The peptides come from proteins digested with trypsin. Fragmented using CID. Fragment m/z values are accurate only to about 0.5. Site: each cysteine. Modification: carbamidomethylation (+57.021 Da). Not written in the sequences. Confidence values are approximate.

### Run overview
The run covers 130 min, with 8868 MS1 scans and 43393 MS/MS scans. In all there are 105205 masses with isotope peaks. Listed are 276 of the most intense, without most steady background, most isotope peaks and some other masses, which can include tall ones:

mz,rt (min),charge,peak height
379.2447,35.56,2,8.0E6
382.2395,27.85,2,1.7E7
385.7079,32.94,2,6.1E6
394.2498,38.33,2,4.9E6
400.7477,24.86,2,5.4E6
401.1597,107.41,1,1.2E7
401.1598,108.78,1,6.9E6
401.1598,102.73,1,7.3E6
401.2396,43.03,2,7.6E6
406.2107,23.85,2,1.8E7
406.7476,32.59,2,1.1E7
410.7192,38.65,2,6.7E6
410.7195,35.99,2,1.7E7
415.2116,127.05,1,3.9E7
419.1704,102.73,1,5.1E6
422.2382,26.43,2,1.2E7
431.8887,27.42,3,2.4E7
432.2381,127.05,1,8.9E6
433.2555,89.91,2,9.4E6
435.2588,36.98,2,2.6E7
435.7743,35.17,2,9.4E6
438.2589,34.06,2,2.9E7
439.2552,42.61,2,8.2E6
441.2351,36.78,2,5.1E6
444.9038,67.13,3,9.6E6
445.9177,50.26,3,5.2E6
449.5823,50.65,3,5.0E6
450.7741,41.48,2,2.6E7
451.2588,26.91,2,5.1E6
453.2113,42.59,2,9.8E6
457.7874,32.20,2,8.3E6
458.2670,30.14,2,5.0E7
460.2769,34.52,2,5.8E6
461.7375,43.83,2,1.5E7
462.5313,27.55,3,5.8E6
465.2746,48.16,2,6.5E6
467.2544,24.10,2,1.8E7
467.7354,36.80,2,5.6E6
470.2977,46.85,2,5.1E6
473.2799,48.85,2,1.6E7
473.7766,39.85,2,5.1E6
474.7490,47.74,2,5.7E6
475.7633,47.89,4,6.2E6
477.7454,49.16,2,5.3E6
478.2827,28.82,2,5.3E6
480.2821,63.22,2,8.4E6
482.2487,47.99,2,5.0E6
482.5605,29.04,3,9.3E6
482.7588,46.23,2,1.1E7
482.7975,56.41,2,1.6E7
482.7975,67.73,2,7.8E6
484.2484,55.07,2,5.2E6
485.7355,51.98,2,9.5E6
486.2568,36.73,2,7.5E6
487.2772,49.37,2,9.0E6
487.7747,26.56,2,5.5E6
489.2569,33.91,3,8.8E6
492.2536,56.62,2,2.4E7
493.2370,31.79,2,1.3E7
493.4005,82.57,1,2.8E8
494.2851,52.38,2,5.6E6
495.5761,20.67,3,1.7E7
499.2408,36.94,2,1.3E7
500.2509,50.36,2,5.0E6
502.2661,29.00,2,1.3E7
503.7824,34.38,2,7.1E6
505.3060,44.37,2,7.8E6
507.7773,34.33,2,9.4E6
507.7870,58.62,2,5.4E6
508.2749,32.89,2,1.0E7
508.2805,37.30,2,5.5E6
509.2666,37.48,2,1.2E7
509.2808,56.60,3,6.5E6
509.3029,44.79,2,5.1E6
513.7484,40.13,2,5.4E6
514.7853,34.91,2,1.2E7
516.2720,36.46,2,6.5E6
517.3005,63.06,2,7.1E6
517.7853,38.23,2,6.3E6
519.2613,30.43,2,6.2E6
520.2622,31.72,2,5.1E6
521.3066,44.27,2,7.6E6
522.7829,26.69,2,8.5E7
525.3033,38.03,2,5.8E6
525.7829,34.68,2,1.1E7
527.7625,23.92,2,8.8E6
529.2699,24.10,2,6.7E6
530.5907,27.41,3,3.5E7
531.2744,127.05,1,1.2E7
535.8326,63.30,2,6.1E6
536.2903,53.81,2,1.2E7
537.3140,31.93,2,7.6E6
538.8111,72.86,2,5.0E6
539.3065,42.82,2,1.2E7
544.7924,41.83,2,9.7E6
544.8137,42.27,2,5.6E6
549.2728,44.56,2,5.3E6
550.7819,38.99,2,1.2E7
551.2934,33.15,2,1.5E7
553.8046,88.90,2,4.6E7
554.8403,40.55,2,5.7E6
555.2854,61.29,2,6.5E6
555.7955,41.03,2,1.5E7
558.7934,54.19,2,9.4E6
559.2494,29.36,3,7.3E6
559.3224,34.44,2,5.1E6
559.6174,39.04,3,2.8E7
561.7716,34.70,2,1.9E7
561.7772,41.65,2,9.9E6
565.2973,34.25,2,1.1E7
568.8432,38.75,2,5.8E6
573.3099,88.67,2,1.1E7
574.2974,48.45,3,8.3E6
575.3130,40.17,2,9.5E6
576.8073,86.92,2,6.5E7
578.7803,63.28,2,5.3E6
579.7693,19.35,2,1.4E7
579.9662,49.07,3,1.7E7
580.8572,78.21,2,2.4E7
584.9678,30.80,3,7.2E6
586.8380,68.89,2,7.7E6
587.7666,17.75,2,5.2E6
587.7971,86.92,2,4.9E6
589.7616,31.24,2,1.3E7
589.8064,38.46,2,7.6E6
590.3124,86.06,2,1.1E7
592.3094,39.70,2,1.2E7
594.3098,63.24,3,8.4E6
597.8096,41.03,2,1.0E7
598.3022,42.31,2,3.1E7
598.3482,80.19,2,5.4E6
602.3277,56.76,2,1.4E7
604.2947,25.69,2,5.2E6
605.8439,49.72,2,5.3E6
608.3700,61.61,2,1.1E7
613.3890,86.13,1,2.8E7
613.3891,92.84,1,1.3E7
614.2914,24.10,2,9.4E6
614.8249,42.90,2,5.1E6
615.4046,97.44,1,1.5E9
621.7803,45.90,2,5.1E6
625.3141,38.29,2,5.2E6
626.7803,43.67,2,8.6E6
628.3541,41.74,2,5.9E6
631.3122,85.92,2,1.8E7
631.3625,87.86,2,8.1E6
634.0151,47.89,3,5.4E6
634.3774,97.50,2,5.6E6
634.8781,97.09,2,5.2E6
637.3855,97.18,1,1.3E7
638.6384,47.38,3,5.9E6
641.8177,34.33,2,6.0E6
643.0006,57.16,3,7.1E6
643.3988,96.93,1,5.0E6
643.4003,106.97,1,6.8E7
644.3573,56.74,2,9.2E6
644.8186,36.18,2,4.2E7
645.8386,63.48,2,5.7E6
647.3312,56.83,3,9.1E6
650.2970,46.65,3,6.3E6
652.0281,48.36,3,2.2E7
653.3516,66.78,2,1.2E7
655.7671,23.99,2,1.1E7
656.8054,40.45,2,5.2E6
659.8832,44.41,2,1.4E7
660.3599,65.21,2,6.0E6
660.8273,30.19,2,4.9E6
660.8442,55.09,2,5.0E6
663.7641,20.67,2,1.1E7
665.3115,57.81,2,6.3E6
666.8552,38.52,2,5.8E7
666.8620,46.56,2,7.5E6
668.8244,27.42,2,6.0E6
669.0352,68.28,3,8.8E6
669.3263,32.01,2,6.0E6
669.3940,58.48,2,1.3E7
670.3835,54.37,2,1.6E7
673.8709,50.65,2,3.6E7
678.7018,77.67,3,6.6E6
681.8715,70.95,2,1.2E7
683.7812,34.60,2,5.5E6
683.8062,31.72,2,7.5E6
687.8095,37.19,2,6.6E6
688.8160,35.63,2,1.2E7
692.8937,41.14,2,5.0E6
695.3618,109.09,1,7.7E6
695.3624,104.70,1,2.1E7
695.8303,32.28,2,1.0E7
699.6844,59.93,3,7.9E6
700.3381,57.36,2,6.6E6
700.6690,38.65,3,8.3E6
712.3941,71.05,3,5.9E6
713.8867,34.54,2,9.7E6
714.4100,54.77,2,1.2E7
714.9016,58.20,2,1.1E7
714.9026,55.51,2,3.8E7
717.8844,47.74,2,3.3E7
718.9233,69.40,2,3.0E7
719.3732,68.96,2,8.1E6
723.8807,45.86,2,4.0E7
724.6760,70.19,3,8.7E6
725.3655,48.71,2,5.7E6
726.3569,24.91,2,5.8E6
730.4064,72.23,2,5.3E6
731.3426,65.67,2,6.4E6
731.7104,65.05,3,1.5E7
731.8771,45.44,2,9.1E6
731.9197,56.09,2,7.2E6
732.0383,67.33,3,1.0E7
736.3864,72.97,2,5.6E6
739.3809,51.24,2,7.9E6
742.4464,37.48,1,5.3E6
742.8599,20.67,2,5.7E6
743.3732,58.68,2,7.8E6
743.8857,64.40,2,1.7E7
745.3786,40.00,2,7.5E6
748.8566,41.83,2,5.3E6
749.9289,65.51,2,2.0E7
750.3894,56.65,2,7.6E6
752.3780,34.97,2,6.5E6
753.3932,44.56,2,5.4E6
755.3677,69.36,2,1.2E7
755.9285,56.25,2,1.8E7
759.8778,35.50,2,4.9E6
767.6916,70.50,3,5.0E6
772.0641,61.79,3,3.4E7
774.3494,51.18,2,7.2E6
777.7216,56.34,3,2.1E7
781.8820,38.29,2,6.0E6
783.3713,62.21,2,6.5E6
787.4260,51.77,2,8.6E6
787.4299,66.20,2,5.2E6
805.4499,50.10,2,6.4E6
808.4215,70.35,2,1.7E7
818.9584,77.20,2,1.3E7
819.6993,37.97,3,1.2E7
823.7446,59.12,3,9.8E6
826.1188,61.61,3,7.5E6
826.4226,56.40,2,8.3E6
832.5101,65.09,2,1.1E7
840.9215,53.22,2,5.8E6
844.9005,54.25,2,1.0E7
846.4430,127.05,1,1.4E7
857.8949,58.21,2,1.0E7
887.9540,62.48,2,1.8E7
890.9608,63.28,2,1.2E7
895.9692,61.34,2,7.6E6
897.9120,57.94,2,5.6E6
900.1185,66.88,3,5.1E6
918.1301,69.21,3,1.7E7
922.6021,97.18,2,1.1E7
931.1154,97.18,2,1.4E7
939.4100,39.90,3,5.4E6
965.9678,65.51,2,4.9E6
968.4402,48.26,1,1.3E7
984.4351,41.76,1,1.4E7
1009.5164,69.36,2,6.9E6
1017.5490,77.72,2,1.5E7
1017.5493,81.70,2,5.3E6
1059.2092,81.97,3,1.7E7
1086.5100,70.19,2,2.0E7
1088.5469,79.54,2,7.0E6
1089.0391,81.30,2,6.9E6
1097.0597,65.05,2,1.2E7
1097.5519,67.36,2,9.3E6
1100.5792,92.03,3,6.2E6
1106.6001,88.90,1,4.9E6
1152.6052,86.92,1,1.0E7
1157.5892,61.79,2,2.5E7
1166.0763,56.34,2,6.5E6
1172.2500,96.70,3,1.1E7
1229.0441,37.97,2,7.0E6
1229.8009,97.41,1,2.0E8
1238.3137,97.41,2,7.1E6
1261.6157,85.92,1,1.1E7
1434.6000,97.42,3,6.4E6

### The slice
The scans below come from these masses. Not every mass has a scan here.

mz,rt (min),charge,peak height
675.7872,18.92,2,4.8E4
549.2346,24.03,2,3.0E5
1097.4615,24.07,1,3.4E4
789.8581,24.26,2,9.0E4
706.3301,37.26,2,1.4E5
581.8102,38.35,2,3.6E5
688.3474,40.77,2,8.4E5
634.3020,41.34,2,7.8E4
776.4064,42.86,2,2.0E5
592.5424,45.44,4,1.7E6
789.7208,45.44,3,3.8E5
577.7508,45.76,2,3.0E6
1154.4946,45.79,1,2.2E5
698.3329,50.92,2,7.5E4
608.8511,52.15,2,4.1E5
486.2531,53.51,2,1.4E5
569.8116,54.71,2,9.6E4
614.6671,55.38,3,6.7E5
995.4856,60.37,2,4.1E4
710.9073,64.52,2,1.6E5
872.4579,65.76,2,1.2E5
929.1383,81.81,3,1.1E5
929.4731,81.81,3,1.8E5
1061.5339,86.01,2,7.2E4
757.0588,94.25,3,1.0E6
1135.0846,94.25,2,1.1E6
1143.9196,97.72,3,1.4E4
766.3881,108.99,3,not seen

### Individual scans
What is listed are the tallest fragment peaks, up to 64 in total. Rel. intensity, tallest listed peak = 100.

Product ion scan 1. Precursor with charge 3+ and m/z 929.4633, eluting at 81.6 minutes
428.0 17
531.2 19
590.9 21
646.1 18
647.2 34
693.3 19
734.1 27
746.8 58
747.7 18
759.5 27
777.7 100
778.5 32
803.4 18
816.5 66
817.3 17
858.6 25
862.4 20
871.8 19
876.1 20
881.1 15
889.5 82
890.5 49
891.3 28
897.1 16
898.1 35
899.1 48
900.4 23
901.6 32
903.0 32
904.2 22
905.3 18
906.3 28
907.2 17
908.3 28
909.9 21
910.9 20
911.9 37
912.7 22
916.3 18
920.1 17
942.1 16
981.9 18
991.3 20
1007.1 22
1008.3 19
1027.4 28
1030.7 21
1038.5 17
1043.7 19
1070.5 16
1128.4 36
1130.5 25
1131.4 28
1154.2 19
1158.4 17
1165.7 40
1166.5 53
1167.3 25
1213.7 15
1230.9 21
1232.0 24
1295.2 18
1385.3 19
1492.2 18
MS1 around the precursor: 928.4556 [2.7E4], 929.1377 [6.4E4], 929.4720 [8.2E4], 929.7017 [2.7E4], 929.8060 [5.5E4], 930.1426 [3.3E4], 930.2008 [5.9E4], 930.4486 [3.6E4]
Match: NPIQEYQVAHIPGALFFDVDGIADR picked at isotope +1 (40%); or NPIQEYQ[+0.9840]VAHIPGALFFDVDGIADR (20%); or N[+0.9840]PIQEYQVAHIPGALFFDVDGIADR (10%)
Fragments explained for the leading candidate:
531.2: y5
646.1: y6
746.8: y14²⁺
803.4: y15²⁺
1167.3: y21²⁺
1043.7: b9
590.9: b10²⁺
647.2: b11²⁺
816.5: b15²⁺
1070.5: b19²⁺
1128.4: b20²⁺
881.1: b16-H2O²⁺

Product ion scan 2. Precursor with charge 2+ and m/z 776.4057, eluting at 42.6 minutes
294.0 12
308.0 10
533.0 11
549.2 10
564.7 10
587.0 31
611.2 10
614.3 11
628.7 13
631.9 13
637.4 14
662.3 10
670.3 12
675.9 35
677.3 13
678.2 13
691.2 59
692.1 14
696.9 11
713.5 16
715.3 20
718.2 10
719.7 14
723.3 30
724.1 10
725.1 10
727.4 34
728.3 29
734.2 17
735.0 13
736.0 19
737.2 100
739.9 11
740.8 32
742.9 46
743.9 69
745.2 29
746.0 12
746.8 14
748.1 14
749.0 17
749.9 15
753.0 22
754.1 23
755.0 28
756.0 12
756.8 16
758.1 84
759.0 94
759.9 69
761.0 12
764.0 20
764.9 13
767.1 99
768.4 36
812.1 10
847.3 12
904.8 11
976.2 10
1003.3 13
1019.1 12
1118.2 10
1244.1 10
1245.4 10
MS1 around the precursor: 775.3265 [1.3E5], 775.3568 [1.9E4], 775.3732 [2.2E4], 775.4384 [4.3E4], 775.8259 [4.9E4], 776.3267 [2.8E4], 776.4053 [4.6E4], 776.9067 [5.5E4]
Match: LGHQLEEIVEQEK (99%)
Peaks accounted for:
533.0: y4
1003.3: y8
691.2: y11²⁺
308.0: b3
549.2: b5
678.2: b6
767.1: parent-H2O²⁺
768.4: parent-NH3²⁺

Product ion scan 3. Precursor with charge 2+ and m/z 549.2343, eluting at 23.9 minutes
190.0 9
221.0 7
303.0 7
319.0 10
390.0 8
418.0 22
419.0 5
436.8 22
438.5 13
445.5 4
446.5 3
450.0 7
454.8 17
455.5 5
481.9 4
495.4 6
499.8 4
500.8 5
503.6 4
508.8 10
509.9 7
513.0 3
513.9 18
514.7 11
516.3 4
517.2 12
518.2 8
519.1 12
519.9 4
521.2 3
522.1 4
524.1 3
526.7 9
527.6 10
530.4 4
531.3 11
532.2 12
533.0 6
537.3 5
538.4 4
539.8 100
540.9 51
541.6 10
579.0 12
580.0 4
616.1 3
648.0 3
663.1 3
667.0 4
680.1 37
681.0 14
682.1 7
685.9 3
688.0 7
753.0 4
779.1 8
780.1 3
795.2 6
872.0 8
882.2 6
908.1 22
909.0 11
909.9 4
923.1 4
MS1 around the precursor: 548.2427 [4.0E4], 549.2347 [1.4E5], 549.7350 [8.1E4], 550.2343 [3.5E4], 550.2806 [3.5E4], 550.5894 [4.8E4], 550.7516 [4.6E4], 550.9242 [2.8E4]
Match: [+42.0106]-M[+15.9949]EVTEM[+15.9949]QR (99%)
Peaks accounted for:
303.0: y2
450.0: y3
579.0: y4
680.1: y5
779.1: y6
908.1: y7
454.8: y7²⁺
190.0: b1
319.0: b2
418.0: b3
519.1: b4
648.0: b5
795.2: b6
923.1: b7
663.1: y5-NH3
390.0: a3
539.8: parent-H2O²⁺
419.0: b3 13C
519.9: b4 13C
580.0: y4 13C
681.0: y5 13C
780.1: y6 13C
909.0: y7 13C

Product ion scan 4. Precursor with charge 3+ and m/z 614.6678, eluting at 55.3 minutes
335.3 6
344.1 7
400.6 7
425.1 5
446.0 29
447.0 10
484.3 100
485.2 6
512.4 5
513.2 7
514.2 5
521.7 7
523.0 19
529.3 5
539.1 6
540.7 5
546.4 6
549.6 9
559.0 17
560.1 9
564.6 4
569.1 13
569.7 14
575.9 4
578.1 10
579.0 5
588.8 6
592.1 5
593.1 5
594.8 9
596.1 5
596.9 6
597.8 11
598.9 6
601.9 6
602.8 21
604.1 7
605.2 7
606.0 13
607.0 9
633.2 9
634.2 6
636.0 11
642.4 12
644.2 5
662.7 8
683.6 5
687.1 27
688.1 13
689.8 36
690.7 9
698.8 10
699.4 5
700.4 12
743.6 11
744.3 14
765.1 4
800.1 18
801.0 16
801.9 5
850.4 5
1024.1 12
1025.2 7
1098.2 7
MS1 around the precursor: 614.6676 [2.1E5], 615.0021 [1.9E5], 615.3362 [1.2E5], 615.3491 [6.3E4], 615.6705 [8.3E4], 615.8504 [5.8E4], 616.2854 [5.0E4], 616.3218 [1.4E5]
Match: ELLSGDKEGLLQLPSDK (75%)
Peaks accounted for:
446.0: y4
559.0: y5
687.1: y6
700.4: y13²⁺
744.3: y14²⁺
521.7: b10²⁺
578.1: b11²⁺
642.4: b12²⁺
698.8: b13²⁺
569.1: b11-H2O²⁺
633.2: b12-H2O²⁺
689.8: b13-H2O²⁺
800.1: y7 or y15²⁺
447.0: y4 13C
560.1: y5 13C
688.1: y6 13C

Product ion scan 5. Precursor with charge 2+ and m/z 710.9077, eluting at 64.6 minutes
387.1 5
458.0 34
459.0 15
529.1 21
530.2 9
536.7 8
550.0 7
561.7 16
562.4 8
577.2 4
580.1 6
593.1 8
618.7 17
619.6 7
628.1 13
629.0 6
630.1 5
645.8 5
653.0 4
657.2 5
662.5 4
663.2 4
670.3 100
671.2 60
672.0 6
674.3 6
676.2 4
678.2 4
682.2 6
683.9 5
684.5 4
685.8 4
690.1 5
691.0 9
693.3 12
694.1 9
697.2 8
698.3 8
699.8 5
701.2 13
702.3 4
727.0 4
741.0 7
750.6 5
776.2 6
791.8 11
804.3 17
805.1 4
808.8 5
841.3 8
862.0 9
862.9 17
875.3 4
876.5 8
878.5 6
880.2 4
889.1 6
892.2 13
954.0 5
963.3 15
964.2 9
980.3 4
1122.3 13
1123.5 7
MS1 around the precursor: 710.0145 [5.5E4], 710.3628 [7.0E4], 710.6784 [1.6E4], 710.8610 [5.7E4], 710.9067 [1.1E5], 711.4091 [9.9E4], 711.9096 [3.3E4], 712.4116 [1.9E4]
Match: ALNPALNVVAPWR (99%)
Peaks accounted for:
458.0: y3
529.1: y4
628.1: y5
841.3: y7
1122.3: y10
561.7: y10²⁺
618.7: y11²⁺
580.1: b6
892.2: b9
963.3: b10
676.2: b7-H2O
776.2: b8-NH3
875.3: b9-NH3
530.2: y4 13C
629.0: y5 13C
964.2: b10 13C
1123.5: y10 13C

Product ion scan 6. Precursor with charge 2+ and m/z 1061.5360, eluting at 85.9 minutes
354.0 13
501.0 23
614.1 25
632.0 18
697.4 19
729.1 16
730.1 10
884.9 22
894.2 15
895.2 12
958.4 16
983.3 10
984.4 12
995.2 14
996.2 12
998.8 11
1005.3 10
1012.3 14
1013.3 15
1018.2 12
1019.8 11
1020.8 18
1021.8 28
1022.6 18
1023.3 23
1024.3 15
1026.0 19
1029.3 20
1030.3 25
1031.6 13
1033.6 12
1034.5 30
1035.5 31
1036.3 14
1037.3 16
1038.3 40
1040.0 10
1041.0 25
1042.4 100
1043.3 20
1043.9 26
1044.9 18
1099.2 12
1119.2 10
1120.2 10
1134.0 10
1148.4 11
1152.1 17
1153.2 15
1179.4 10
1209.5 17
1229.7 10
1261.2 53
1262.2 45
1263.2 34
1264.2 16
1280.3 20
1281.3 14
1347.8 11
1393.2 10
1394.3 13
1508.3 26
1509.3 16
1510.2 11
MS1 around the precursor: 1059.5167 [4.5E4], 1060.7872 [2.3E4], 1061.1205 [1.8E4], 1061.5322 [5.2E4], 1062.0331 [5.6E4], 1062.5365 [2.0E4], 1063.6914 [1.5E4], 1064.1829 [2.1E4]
Match: [-17.0265]-QLEFIDIQEEYVKDELK (99%)
Peaks accounted for:
632.0: y5
894.2: y7
1023.3: y8
1152.1: y9
1280.3: y10
697.4: y11²⁺
1508.3: y12
884.9: y14²⁺
354.0: b3
501.0: b4
614.1: b5
729.1: b6
1099.2: b9
1005.3: y8-H2O
1024.3: y8 13C
1153.2: y9 13C
1281.3: y10 13C
1509.3: y12 13C

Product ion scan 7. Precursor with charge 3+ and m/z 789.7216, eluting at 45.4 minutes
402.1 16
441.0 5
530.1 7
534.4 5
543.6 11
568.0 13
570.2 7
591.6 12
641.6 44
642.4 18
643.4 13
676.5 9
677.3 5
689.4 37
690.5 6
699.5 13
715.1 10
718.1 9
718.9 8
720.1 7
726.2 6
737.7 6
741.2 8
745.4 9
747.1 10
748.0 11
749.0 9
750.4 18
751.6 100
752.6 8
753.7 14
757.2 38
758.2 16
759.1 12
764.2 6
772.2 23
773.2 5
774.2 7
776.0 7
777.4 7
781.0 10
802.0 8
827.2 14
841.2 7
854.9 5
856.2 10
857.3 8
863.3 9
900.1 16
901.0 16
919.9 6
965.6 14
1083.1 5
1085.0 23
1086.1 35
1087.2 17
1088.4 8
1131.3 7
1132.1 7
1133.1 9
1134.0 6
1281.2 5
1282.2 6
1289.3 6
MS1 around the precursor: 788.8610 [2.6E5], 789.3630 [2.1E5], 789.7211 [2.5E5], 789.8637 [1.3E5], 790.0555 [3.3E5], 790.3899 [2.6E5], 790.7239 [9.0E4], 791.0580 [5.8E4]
Match: DGEHEFSPADPVTEVNIKPGTK (99%)
Peaks accounted for:
402.1: y4
530.1: y5
757.2: y7
856.2: y8
699.5: y13²⁺
827.2: y16²⁺
901.0: y17²⁺
689.4: y19³⁺
751.6: y21³⁺
568.0: b5
715.1: b6
802.0: b7
591.6: b11²⁺
1281.2: b12
863.3: b16²⁺
747.1: b14-H2O²⁺
543.6: y10²⁺ or b10²⁺
641.6: y12²⁺ or b12²⁺
758.2: y7 13C

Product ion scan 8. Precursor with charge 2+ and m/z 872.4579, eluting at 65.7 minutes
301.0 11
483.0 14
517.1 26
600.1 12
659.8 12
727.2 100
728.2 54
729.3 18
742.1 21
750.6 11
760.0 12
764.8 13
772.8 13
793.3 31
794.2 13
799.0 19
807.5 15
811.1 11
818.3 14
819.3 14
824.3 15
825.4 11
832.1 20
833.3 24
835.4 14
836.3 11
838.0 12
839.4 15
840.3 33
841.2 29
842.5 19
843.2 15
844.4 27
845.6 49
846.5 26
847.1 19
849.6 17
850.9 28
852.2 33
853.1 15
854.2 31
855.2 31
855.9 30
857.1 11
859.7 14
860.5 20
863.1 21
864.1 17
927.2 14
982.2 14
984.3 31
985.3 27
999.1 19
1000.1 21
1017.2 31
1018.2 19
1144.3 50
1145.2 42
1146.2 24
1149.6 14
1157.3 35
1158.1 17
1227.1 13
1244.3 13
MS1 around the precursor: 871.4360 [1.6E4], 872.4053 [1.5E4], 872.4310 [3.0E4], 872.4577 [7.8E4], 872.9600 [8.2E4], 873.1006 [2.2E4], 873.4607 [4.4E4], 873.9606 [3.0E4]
Match: TGGLGDVCGSLPISLAAR (90%)
Peaks accounted for:
517.1: y5
727.2: y7
840.3: y8
927.2: y9
984.3: y10
1144.3: y11
764.8: y15²⁺
793.3: y16²⁺
600.1: b7
760.0: b8
1017.2: b11
483.0: b6-H2O
742.1: b8-H2O
999.1: b11-H2O
301.0: a4
728.2: y7 13C
1018.2: b11 13C
1145.2: y11 13C

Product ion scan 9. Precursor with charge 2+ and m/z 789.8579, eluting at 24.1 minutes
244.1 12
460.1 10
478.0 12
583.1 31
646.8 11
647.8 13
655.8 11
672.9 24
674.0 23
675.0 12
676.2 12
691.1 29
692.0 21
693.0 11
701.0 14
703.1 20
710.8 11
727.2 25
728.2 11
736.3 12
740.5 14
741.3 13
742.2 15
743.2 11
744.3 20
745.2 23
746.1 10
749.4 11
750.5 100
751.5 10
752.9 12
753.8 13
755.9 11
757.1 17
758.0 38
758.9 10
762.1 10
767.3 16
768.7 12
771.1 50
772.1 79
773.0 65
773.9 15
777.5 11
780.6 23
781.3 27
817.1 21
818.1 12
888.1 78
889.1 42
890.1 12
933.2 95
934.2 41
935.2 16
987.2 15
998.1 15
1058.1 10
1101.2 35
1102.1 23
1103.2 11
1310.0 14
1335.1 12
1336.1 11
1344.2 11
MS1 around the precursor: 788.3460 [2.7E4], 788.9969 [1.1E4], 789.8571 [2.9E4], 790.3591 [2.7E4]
Match: SM[+15.9949]SGVNVANDTDQPK (99%)
Peaks accounted for:
244.1: y2
703.1: y6
817.1: y7
888.1: y8
987.2: y9
1101.2: y10
478.0: b5
691.1: b7
762.1: b8
745.2: b8-NH3
780.6: parent-H2O²⁺
746.1: b8-NH3 13C
818.1: y7 13C
889.1: y8 13C
1102.1: y10 13C

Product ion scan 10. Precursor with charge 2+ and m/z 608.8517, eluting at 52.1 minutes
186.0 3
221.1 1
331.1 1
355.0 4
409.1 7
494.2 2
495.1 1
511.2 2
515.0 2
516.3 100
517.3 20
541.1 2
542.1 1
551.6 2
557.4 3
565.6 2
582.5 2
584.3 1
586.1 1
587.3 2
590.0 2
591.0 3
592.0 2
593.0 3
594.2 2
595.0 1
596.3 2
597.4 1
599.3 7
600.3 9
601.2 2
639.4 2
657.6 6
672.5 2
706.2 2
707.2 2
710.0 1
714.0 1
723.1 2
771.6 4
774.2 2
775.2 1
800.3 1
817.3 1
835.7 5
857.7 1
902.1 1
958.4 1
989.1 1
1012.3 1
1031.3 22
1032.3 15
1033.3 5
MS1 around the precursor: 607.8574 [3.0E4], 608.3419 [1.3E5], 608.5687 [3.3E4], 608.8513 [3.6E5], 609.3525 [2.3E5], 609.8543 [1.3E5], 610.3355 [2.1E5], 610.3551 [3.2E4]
Match: GQPEVIVYLAK (95%)
Peaks accounted for:
1031.3: y9
516.3: y9²⁺
186.0: b2
511.2: b5
1032.3: y9 13C

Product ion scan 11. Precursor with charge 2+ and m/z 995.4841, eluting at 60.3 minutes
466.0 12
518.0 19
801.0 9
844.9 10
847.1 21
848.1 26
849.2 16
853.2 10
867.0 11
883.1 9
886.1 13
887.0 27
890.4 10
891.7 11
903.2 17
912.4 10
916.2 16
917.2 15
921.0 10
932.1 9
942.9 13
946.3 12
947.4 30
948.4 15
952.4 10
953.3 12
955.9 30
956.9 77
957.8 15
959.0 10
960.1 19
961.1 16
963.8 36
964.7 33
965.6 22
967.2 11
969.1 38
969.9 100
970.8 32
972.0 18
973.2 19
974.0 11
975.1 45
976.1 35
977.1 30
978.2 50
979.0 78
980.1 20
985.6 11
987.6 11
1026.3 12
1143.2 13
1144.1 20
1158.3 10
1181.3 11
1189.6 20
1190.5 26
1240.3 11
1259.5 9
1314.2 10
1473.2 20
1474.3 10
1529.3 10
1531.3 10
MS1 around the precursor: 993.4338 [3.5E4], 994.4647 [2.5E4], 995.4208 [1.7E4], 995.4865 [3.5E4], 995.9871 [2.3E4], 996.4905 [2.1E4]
Match: AM[+15.9949]QDPEIQTILTDPVM[+15.9949]R (45%)
Peaks accounted for:
518.0: y4
847.1: y7
960.1: y8
1189.6: y10
801.0: b7
1143.2: b10

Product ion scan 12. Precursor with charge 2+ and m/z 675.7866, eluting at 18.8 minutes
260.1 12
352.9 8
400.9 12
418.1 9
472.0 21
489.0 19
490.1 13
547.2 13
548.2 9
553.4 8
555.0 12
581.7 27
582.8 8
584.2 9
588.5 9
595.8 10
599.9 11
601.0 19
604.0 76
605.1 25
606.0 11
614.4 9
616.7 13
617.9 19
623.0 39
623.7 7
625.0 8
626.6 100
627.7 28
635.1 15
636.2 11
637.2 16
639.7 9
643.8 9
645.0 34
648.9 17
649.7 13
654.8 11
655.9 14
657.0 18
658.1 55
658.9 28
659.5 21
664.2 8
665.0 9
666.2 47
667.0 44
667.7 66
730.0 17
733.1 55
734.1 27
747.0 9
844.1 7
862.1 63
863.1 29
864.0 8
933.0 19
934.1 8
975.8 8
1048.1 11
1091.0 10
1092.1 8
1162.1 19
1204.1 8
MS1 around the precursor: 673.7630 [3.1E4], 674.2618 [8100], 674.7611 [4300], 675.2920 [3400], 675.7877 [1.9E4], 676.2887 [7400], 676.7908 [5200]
Match: TSDNAEEGGDDIK (99%)
Peaks accounted for:
260.1: y2
547.2: y5
604.0: y6
733.1: y7
862.1: y8
933.0: y9
1162.1: y11
581.7: y11²⁺
625.0: y12²⁺
489.0: b5
617.9: b6
747.0: b7
1091.0: b11
400.9: b4-NH3
601.0: b6-NH3
730.0: b7-NH3
472.0: b5-NH3 or y4-H2O
605.1: y6 13C
734.1: y7 13C
863.1: y8 13C
934.1: y9 13C
1092.1: b11 13C

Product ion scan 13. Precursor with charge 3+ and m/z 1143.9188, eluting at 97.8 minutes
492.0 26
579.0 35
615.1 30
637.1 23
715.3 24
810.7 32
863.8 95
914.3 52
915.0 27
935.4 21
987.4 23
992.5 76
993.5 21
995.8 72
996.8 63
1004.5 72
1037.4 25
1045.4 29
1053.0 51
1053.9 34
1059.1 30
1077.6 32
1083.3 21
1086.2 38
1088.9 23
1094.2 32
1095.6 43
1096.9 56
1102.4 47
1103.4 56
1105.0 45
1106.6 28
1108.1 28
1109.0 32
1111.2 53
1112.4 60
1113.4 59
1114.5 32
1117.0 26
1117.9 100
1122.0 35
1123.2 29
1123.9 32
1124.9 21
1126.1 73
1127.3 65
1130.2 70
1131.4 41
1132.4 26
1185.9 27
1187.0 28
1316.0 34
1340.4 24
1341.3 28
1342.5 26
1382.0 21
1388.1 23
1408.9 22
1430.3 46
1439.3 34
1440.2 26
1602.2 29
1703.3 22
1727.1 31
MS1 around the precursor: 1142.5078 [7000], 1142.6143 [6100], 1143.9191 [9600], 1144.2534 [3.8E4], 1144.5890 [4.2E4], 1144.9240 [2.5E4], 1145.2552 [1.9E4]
Match: VLIDNIEDFAPIVYTP[+15.9949]TVGLVCQNYSGLFR (30%)
Peaks accounted for:
1727.1: y15
863.8: y15²⁺
914.3: y16²⁺
995.8: y17²⁺
1045.4: y18²⁺
1102.4: y19²⁺
1185.9: y21²⁺
1382.0: y24²⁺
1094.2: b20²⁺

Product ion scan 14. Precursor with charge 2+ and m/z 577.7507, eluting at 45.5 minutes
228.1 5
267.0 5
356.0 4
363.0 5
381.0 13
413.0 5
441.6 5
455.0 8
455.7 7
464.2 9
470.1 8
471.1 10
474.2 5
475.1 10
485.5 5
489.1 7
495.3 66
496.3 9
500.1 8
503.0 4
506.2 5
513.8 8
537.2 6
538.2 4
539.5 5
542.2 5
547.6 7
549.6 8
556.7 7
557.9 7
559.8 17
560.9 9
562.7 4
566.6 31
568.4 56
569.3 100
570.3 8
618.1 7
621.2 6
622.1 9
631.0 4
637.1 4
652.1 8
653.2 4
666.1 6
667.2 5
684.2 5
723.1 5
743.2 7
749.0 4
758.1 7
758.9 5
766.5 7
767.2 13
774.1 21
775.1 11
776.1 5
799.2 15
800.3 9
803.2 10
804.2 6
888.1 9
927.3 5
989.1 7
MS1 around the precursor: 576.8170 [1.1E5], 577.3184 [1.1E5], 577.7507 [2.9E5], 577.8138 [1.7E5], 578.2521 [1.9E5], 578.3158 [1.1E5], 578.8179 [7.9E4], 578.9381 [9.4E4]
Match: HM[+15.9949]EGFGVNTF (90%)
Peaks accounted for:
381.0: y3
537.2: y5
684.2: y6
471.1: b4
618.1: b5
774.1: b7
888.1: b8
989.1: b9
495.3: b9²⁺
363.0: y3-H2O
666.1: y6-H2O
723.1: y7-H2O
568.4: parent-H2O²⁺
775.1: b7 13C

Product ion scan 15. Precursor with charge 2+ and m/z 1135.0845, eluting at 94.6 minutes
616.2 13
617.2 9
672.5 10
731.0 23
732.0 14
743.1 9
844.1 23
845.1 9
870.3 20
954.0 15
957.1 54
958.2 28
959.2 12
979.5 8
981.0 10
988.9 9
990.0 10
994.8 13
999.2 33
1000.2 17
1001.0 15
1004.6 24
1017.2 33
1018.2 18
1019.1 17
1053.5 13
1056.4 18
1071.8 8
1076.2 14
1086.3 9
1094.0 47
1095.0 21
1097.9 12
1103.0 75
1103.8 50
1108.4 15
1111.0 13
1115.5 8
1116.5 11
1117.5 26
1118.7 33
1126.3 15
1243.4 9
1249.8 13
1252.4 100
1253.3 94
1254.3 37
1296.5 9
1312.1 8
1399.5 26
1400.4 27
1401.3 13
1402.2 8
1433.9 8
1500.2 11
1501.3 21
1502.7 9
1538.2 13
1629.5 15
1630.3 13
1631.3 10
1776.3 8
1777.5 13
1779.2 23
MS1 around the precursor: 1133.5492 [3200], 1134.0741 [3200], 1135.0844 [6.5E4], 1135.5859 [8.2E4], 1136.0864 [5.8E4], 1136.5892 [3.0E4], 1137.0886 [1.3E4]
Match: M[+15.9949]PTFFETFPVVLIDGDGIVR (90%)
Peaks accounted for:
616.2: y6
731.0: y7
844.1: y8
957.1: y9
1056.4: y10
1252.4: y12
1399.5: y13
1629.5: y15
870.3: b7
1017.2: b8
999.2: b8-H2O
1086.3: a9
732.0: y7 13C
845.1: y8 13C
958.2: y9 13C
1000.2: b8-H2O 13C
1018.2: b8 13C
1253.3: y12 13C
1400.4: y13 13C
1630.3: y15 13C

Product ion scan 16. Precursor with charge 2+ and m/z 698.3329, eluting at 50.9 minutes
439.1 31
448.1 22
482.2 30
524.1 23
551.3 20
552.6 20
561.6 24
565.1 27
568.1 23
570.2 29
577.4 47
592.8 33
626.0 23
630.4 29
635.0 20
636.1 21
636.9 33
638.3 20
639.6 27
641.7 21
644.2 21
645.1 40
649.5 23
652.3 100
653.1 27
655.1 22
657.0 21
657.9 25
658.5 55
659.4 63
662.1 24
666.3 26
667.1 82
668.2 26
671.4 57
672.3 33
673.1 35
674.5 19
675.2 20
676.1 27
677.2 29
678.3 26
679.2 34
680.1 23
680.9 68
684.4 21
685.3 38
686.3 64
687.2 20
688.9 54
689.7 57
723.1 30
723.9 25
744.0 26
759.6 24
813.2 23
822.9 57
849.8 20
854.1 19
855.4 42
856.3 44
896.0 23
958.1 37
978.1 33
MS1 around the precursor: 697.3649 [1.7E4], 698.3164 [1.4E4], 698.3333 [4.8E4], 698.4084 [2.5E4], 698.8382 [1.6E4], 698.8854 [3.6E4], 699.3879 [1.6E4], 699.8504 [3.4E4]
Match: EVIEAMASFNER (40%)
Peaks accounted for:
565.1: y4
652.3: y5
723.1: y6
854.1: y7
673.1: b6
744.0: b7
524.1: b5-H2O
655.1: b6-H2O
813.2: b8-H2O
688.9: parent-H2O²⁺

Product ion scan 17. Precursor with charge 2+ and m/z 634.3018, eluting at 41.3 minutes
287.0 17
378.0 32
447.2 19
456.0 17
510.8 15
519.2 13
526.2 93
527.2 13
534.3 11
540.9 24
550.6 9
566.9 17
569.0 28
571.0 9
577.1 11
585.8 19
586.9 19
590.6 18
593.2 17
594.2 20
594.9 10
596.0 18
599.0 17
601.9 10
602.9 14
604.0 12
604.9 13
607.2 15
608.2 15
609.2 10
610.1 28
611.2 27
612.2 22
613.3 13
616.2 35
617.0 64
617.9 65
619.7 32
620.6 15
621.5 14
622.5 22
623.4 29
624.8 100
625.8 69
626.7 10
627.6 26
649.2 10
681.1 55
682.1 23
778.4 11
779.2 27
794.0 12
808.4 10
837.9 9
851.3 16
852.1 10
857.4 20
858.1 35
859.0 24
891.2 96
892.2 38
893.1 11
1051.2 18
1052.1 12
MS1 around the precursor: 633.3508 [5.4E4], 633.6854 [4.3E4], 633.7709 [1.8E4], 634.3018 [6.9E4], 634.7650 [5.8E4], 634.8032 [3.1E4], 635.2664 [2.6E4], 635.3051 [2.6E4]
Match: EASEGIAYNWK (99%)
Peaks accounted for:
447.2: y3
610.1: y4
681.1: y5
851.3: y7
534.3: y9²⁺
624.8: parent-H2O²⁺
682.1: y5 13C
852.1: y7 13C

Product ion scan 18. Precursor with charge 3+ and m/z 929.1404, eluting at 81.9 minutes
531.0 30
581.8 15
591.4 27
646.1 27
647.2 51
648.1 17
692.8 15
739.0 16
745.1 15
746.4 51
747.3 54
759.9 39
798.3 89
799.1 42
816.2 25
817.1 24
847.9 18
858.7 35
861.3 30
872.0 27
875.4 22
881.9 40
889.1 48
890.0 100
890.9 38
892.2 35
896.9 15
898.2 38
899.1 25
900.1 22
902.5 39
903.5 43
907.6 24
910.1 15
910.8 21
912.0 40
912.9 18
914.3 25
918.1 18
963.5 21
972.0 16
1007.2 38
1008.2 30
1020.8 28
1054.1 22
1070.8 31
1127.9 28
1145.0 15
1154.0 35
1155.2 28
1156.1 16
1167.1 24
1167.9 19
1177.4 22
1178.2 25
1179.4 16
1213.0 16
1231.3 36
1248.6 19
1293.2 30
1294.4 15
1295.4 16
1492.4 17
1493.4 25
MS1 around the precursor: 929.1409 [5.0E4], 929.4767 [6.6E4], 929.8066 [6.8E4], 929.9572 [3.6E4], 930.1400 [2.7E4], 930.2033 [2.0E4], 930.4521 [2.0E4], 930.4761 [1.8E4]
Match: NPIQEYQVAHIPGALFFDVDGIADR (99%)
Peaks accounted for:
531.0: y5
646.1: y6
1007.2: y9
1492.4: y14
747.3: y14²⁺
872.0: y16²⁺
907.6: y17²⁺
1167.1: y21²⁺
1231.3: y22²⁺
858.7: y23³⁺
647.2: b11²⁺
759.9: b14²⁺
816.2: b15²⁺
890.0: b16²⁺
963.5: b17²⁺
1070.8: b19²⁺
1127.9: b20²⁺
1213.0: b22²⁺
1248.6: b23²⁺
745.1: y7 or b6
1020.8: y19²⁺ or b18²⁺
1008.2: y9 13C

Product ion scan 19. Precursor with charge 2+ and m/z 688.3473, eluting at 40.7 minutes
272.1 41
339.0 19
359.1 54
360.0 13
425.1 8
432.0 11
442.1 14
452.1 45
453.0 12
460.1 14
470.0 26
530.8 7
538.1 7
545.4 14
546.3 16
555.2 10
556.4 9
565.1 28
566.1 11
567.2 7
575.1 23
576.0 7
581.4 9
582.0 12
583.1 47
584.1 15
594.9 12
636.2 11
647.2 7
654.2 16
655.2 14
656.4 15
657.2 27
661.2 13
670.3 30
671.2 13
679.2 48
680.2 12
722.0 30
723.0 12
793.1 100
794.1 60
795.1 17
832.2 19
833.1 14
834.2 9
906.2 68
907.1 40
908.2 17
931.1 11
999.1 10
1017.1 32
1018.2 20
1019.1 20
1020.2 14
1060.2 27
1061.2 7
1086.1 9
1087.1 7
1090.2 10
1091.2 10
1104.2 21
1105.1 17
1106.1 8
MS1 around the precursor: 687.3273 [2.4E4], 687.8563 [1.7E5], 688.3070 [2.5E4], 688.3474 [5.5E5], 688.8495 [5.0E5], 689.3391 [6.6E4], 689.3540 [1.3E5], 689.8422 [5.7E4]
Match: EGVALIAM[+15.9949]DTSPR (99%)
Peaks accounted for:
272.1: y2
359.1: y3
460.1: y4
575.1: y5
722.0: y6
793.1: y7
906.2: y8
1019.1: y9
1090.2: y10
470.0: b5
583.1: b6
654.2: b7
1017.1: b10
1104.2: b11
339.0: b4-H2O
452.1: b5-H2O
565.1: b6-H2O
636.2: b7-H2O
442.1: a5 or y4-H2O
679.2: parent-H2O²⁺
360.0: y3 13C
453.0: b5-H2O 13C
566.1: b6-H2O 13C
576.0: y5 13C
584.1: b6 13C
723.0: y6 13C
794.1: y7 13C
907.1: y8 13C
1018.2: b10 13C
1020.2: y9 13C
1105.1: b11 13C

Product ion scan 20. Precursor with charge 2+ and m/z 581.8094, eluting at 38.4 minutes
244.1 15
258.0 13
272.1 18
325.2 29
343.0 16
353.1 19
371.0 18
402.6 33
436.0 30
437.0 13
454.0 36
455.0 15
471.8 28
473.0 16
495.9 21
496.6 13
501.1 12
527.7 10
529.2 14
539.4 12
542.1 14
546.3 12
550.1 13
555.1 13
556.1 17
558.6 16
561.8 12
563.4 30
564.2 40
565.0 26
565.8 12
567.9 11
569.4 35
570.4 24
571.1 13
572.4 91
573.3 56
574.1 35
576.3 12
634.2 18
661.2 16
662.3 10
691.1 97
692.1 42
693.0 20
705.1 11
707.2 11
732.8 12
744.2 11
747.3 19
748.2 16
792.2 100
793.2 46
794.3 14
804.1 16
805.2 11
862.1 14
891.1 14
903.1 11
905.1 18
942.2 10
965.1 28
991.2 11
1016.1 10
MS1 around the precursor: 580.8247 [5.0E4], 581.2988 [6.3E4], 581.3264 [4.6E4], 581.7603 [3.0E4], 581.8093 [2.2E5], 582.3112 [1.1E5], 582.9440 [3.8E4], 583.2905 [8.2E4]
Match: EGAITGGPSFVK (60%)
Peaks accounted for:
634.2: y6
691.1: y7
792.2: y8
905.1: y9
258.0: b3
371.0: b4
471.8: b5
529.2: b6
454.0: b5-H2O
343.0: a4
572.4: parent-H2O²⁺
692.1: y7 13C
793.2: y8 13C

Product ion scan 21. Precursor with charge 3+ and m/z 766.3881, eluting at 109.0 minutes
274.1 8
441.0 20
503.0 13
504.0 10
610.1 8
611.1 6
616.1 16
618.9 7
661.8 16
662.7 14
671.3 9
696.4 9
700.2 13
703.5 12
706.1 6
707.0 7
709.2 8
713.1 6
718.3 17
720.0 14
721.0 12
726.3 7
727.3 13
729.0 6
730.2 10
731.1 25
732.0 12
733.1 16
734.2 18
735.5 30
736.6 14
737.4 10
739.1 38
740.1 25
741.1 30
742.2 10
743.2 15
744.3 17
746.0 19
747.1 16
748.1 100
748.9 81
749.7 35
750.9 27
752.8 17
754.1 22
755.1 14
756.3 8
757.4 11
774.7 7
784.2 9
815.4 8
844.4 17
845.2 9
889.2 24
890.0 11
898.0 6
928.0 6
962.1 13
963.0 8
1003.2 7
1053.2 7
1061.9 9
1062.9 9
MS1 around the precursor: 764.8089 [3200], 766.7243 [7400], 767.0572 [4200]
Match: [+27.9949]-M[+15.9949]PTFFETFPVVLIDGDGIVR (35%)
Peaks accounted for:
274.1: y2
616.1: y6
731.1: y7
844.4: y8
700.2: y13²⁺
815.4: y15²⁺
889.2: y16²⁺
727.3: b12²⁺
713.1: y7-H2O
503.0: b4-H2O
661.8: b11-H2O²⁺
718.3: b12-H2O²⁺
774.7: b13-H2O²⁺
1061.9: b19²⁺ or y19²⁺
732.0: y7 13C

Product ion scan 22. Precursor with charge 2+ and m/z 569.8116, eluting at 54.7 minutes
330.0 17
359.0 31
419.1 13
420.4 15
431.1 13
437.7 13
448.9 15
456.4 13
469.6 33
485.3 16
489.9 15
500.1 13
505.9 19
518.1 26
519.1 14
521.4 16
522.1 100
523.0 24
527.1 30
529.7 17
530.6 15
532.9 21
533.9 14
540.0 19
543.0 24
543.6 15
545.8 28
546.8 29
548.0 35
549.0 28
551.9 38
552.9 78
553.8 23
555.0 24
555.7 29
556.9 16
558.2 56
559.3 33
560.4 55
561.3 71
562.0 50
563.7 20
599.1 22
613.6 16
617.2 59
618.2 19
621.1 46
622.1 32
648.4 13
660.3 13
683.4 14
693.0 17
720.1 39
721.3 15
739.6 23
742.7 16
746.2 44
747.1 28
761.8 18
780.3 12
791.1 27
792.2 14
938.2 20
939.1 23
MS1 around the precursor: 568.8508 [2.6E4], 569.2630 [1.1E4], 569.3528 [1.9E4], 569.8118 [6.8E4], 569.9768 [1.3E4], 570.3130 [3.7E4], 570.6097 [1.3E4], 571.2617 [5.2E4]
Match: LSFAVVYPDK (99%)
Peaks accounted for:
359.0: y3
522.1: y4
621.1: y5
720.1: y6
938.2: y8
469.6: y8²⁺
419.1: b4
518.1: b5
617.2: b6
780.3: b7
330.0: b3-H2O
500.1: b5-H2O
599.1: b6-H2O
560.4: parent-H2O²⁺
523.0: y4 13C
618.2: b6 13C
721.3: y6 13C

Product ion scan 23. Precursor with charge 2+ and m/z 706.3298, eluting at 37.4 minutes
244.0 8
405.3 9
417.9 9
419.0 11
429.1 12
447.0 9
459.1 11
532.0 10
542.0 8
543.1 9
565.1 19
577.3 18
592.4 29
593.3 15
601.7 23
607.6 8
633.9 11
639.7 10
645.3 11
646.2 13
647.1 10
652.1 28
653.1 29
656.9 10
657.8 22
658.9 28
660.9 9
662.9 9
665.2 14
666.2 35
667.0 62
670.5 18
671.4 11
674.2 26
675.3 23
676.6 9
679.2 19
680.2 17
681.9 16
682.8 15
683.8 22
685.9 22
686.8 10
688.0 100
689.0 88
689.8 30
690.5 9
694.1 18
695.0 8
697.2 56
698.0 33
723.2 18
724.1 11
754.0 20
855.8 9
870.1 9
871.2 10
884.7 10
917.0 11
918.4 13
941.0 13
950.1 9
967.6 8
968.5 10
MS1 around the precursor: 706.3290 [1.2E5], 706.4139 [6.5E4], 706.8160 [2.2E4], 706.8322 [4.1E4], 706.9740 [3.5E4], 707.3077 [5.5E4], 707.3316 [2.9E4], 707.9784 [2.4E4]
Match: EVIEAM[+15.9949]ASFNER (99%)
Peaks accounted for:
417.9: y3
565.1: y4
652.1: y5
723.2: y6
870.1: y7
542.0: b5
697.2: parent-H2O²⁺

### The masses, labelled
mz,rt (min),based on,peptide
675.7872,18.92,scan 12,TSDNAEEGGDDIK
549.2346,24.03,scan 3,[+42.0106]-M[+15.9949]EVTEM[+15.9949]QR
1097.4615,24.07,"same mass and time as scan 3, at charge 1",[+42.0106]-M[+15.9949]EVTEM[+15.9949]QR
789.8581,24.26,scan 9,SM[+15.9949]SGVNVANDTDQPK
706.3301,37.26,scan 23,EVIEAM[+15.9949]ASFNER
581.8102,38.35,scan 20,EGAITGGPSFVK (uncertain)
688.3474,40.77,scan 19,EGVALIAM[+15.9949]DTSPR
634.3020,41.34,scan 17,EASEGIAYNWK
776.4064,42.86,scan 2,LGHQLEEIVEQEK
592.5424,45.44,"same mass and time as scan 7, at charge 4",DGEHEFSPADPVTEVNIKPGTK
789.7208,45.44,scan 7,DGEHEFSPADPVTEVNIKPGTK
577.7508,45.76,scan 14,HM[+15.9949]EGFGVNTF
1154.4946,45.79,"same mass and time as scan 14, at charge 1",HM[+15.9949]EGFGVNTF
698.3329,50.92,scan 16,EVIEAMASFNER (only a guess)
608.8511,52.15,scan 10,GQPEVIVYLAK
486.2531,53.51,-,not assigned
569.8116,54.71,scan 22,LSFAVVYPDK
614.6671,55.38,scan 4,ELLSGDKEGLLQLPSDK (uncertain)
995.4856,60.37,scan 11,AM[+15.9949]QDPEIQTILTDPVM[+15.9949]R (only a guess)
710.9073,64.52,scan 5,ALNPALNVVAPWR
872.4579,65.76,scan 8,TGGLGDVCGSLPISLAAR
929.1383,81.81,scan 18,NPIQEYQVAHIPGALFFDVDGIADR
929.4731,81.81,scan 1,NPIQEYQVAHIPGALFFDVDGIADR picked at isotope +1 (only a guess)
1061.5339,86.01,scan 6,[-17.0265]-QLEFIDIQEEYVKDELK
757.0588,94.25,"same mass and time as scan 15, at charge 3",M[+15.9949]PTFFETFPVVLIDGDGIVR
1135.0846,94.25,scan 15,M[+15.9949]PTFFETFPVVLIDGDGIVR
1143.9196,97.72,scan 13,VLIDNIEDFAPIVYTP[+15.9949]TVGLVCQNYSGLFR (only a guess)
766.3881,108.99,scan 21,[+27.9949]-M[+15.9949]PTFFETFPVVLIDGDGIVR (only a guess)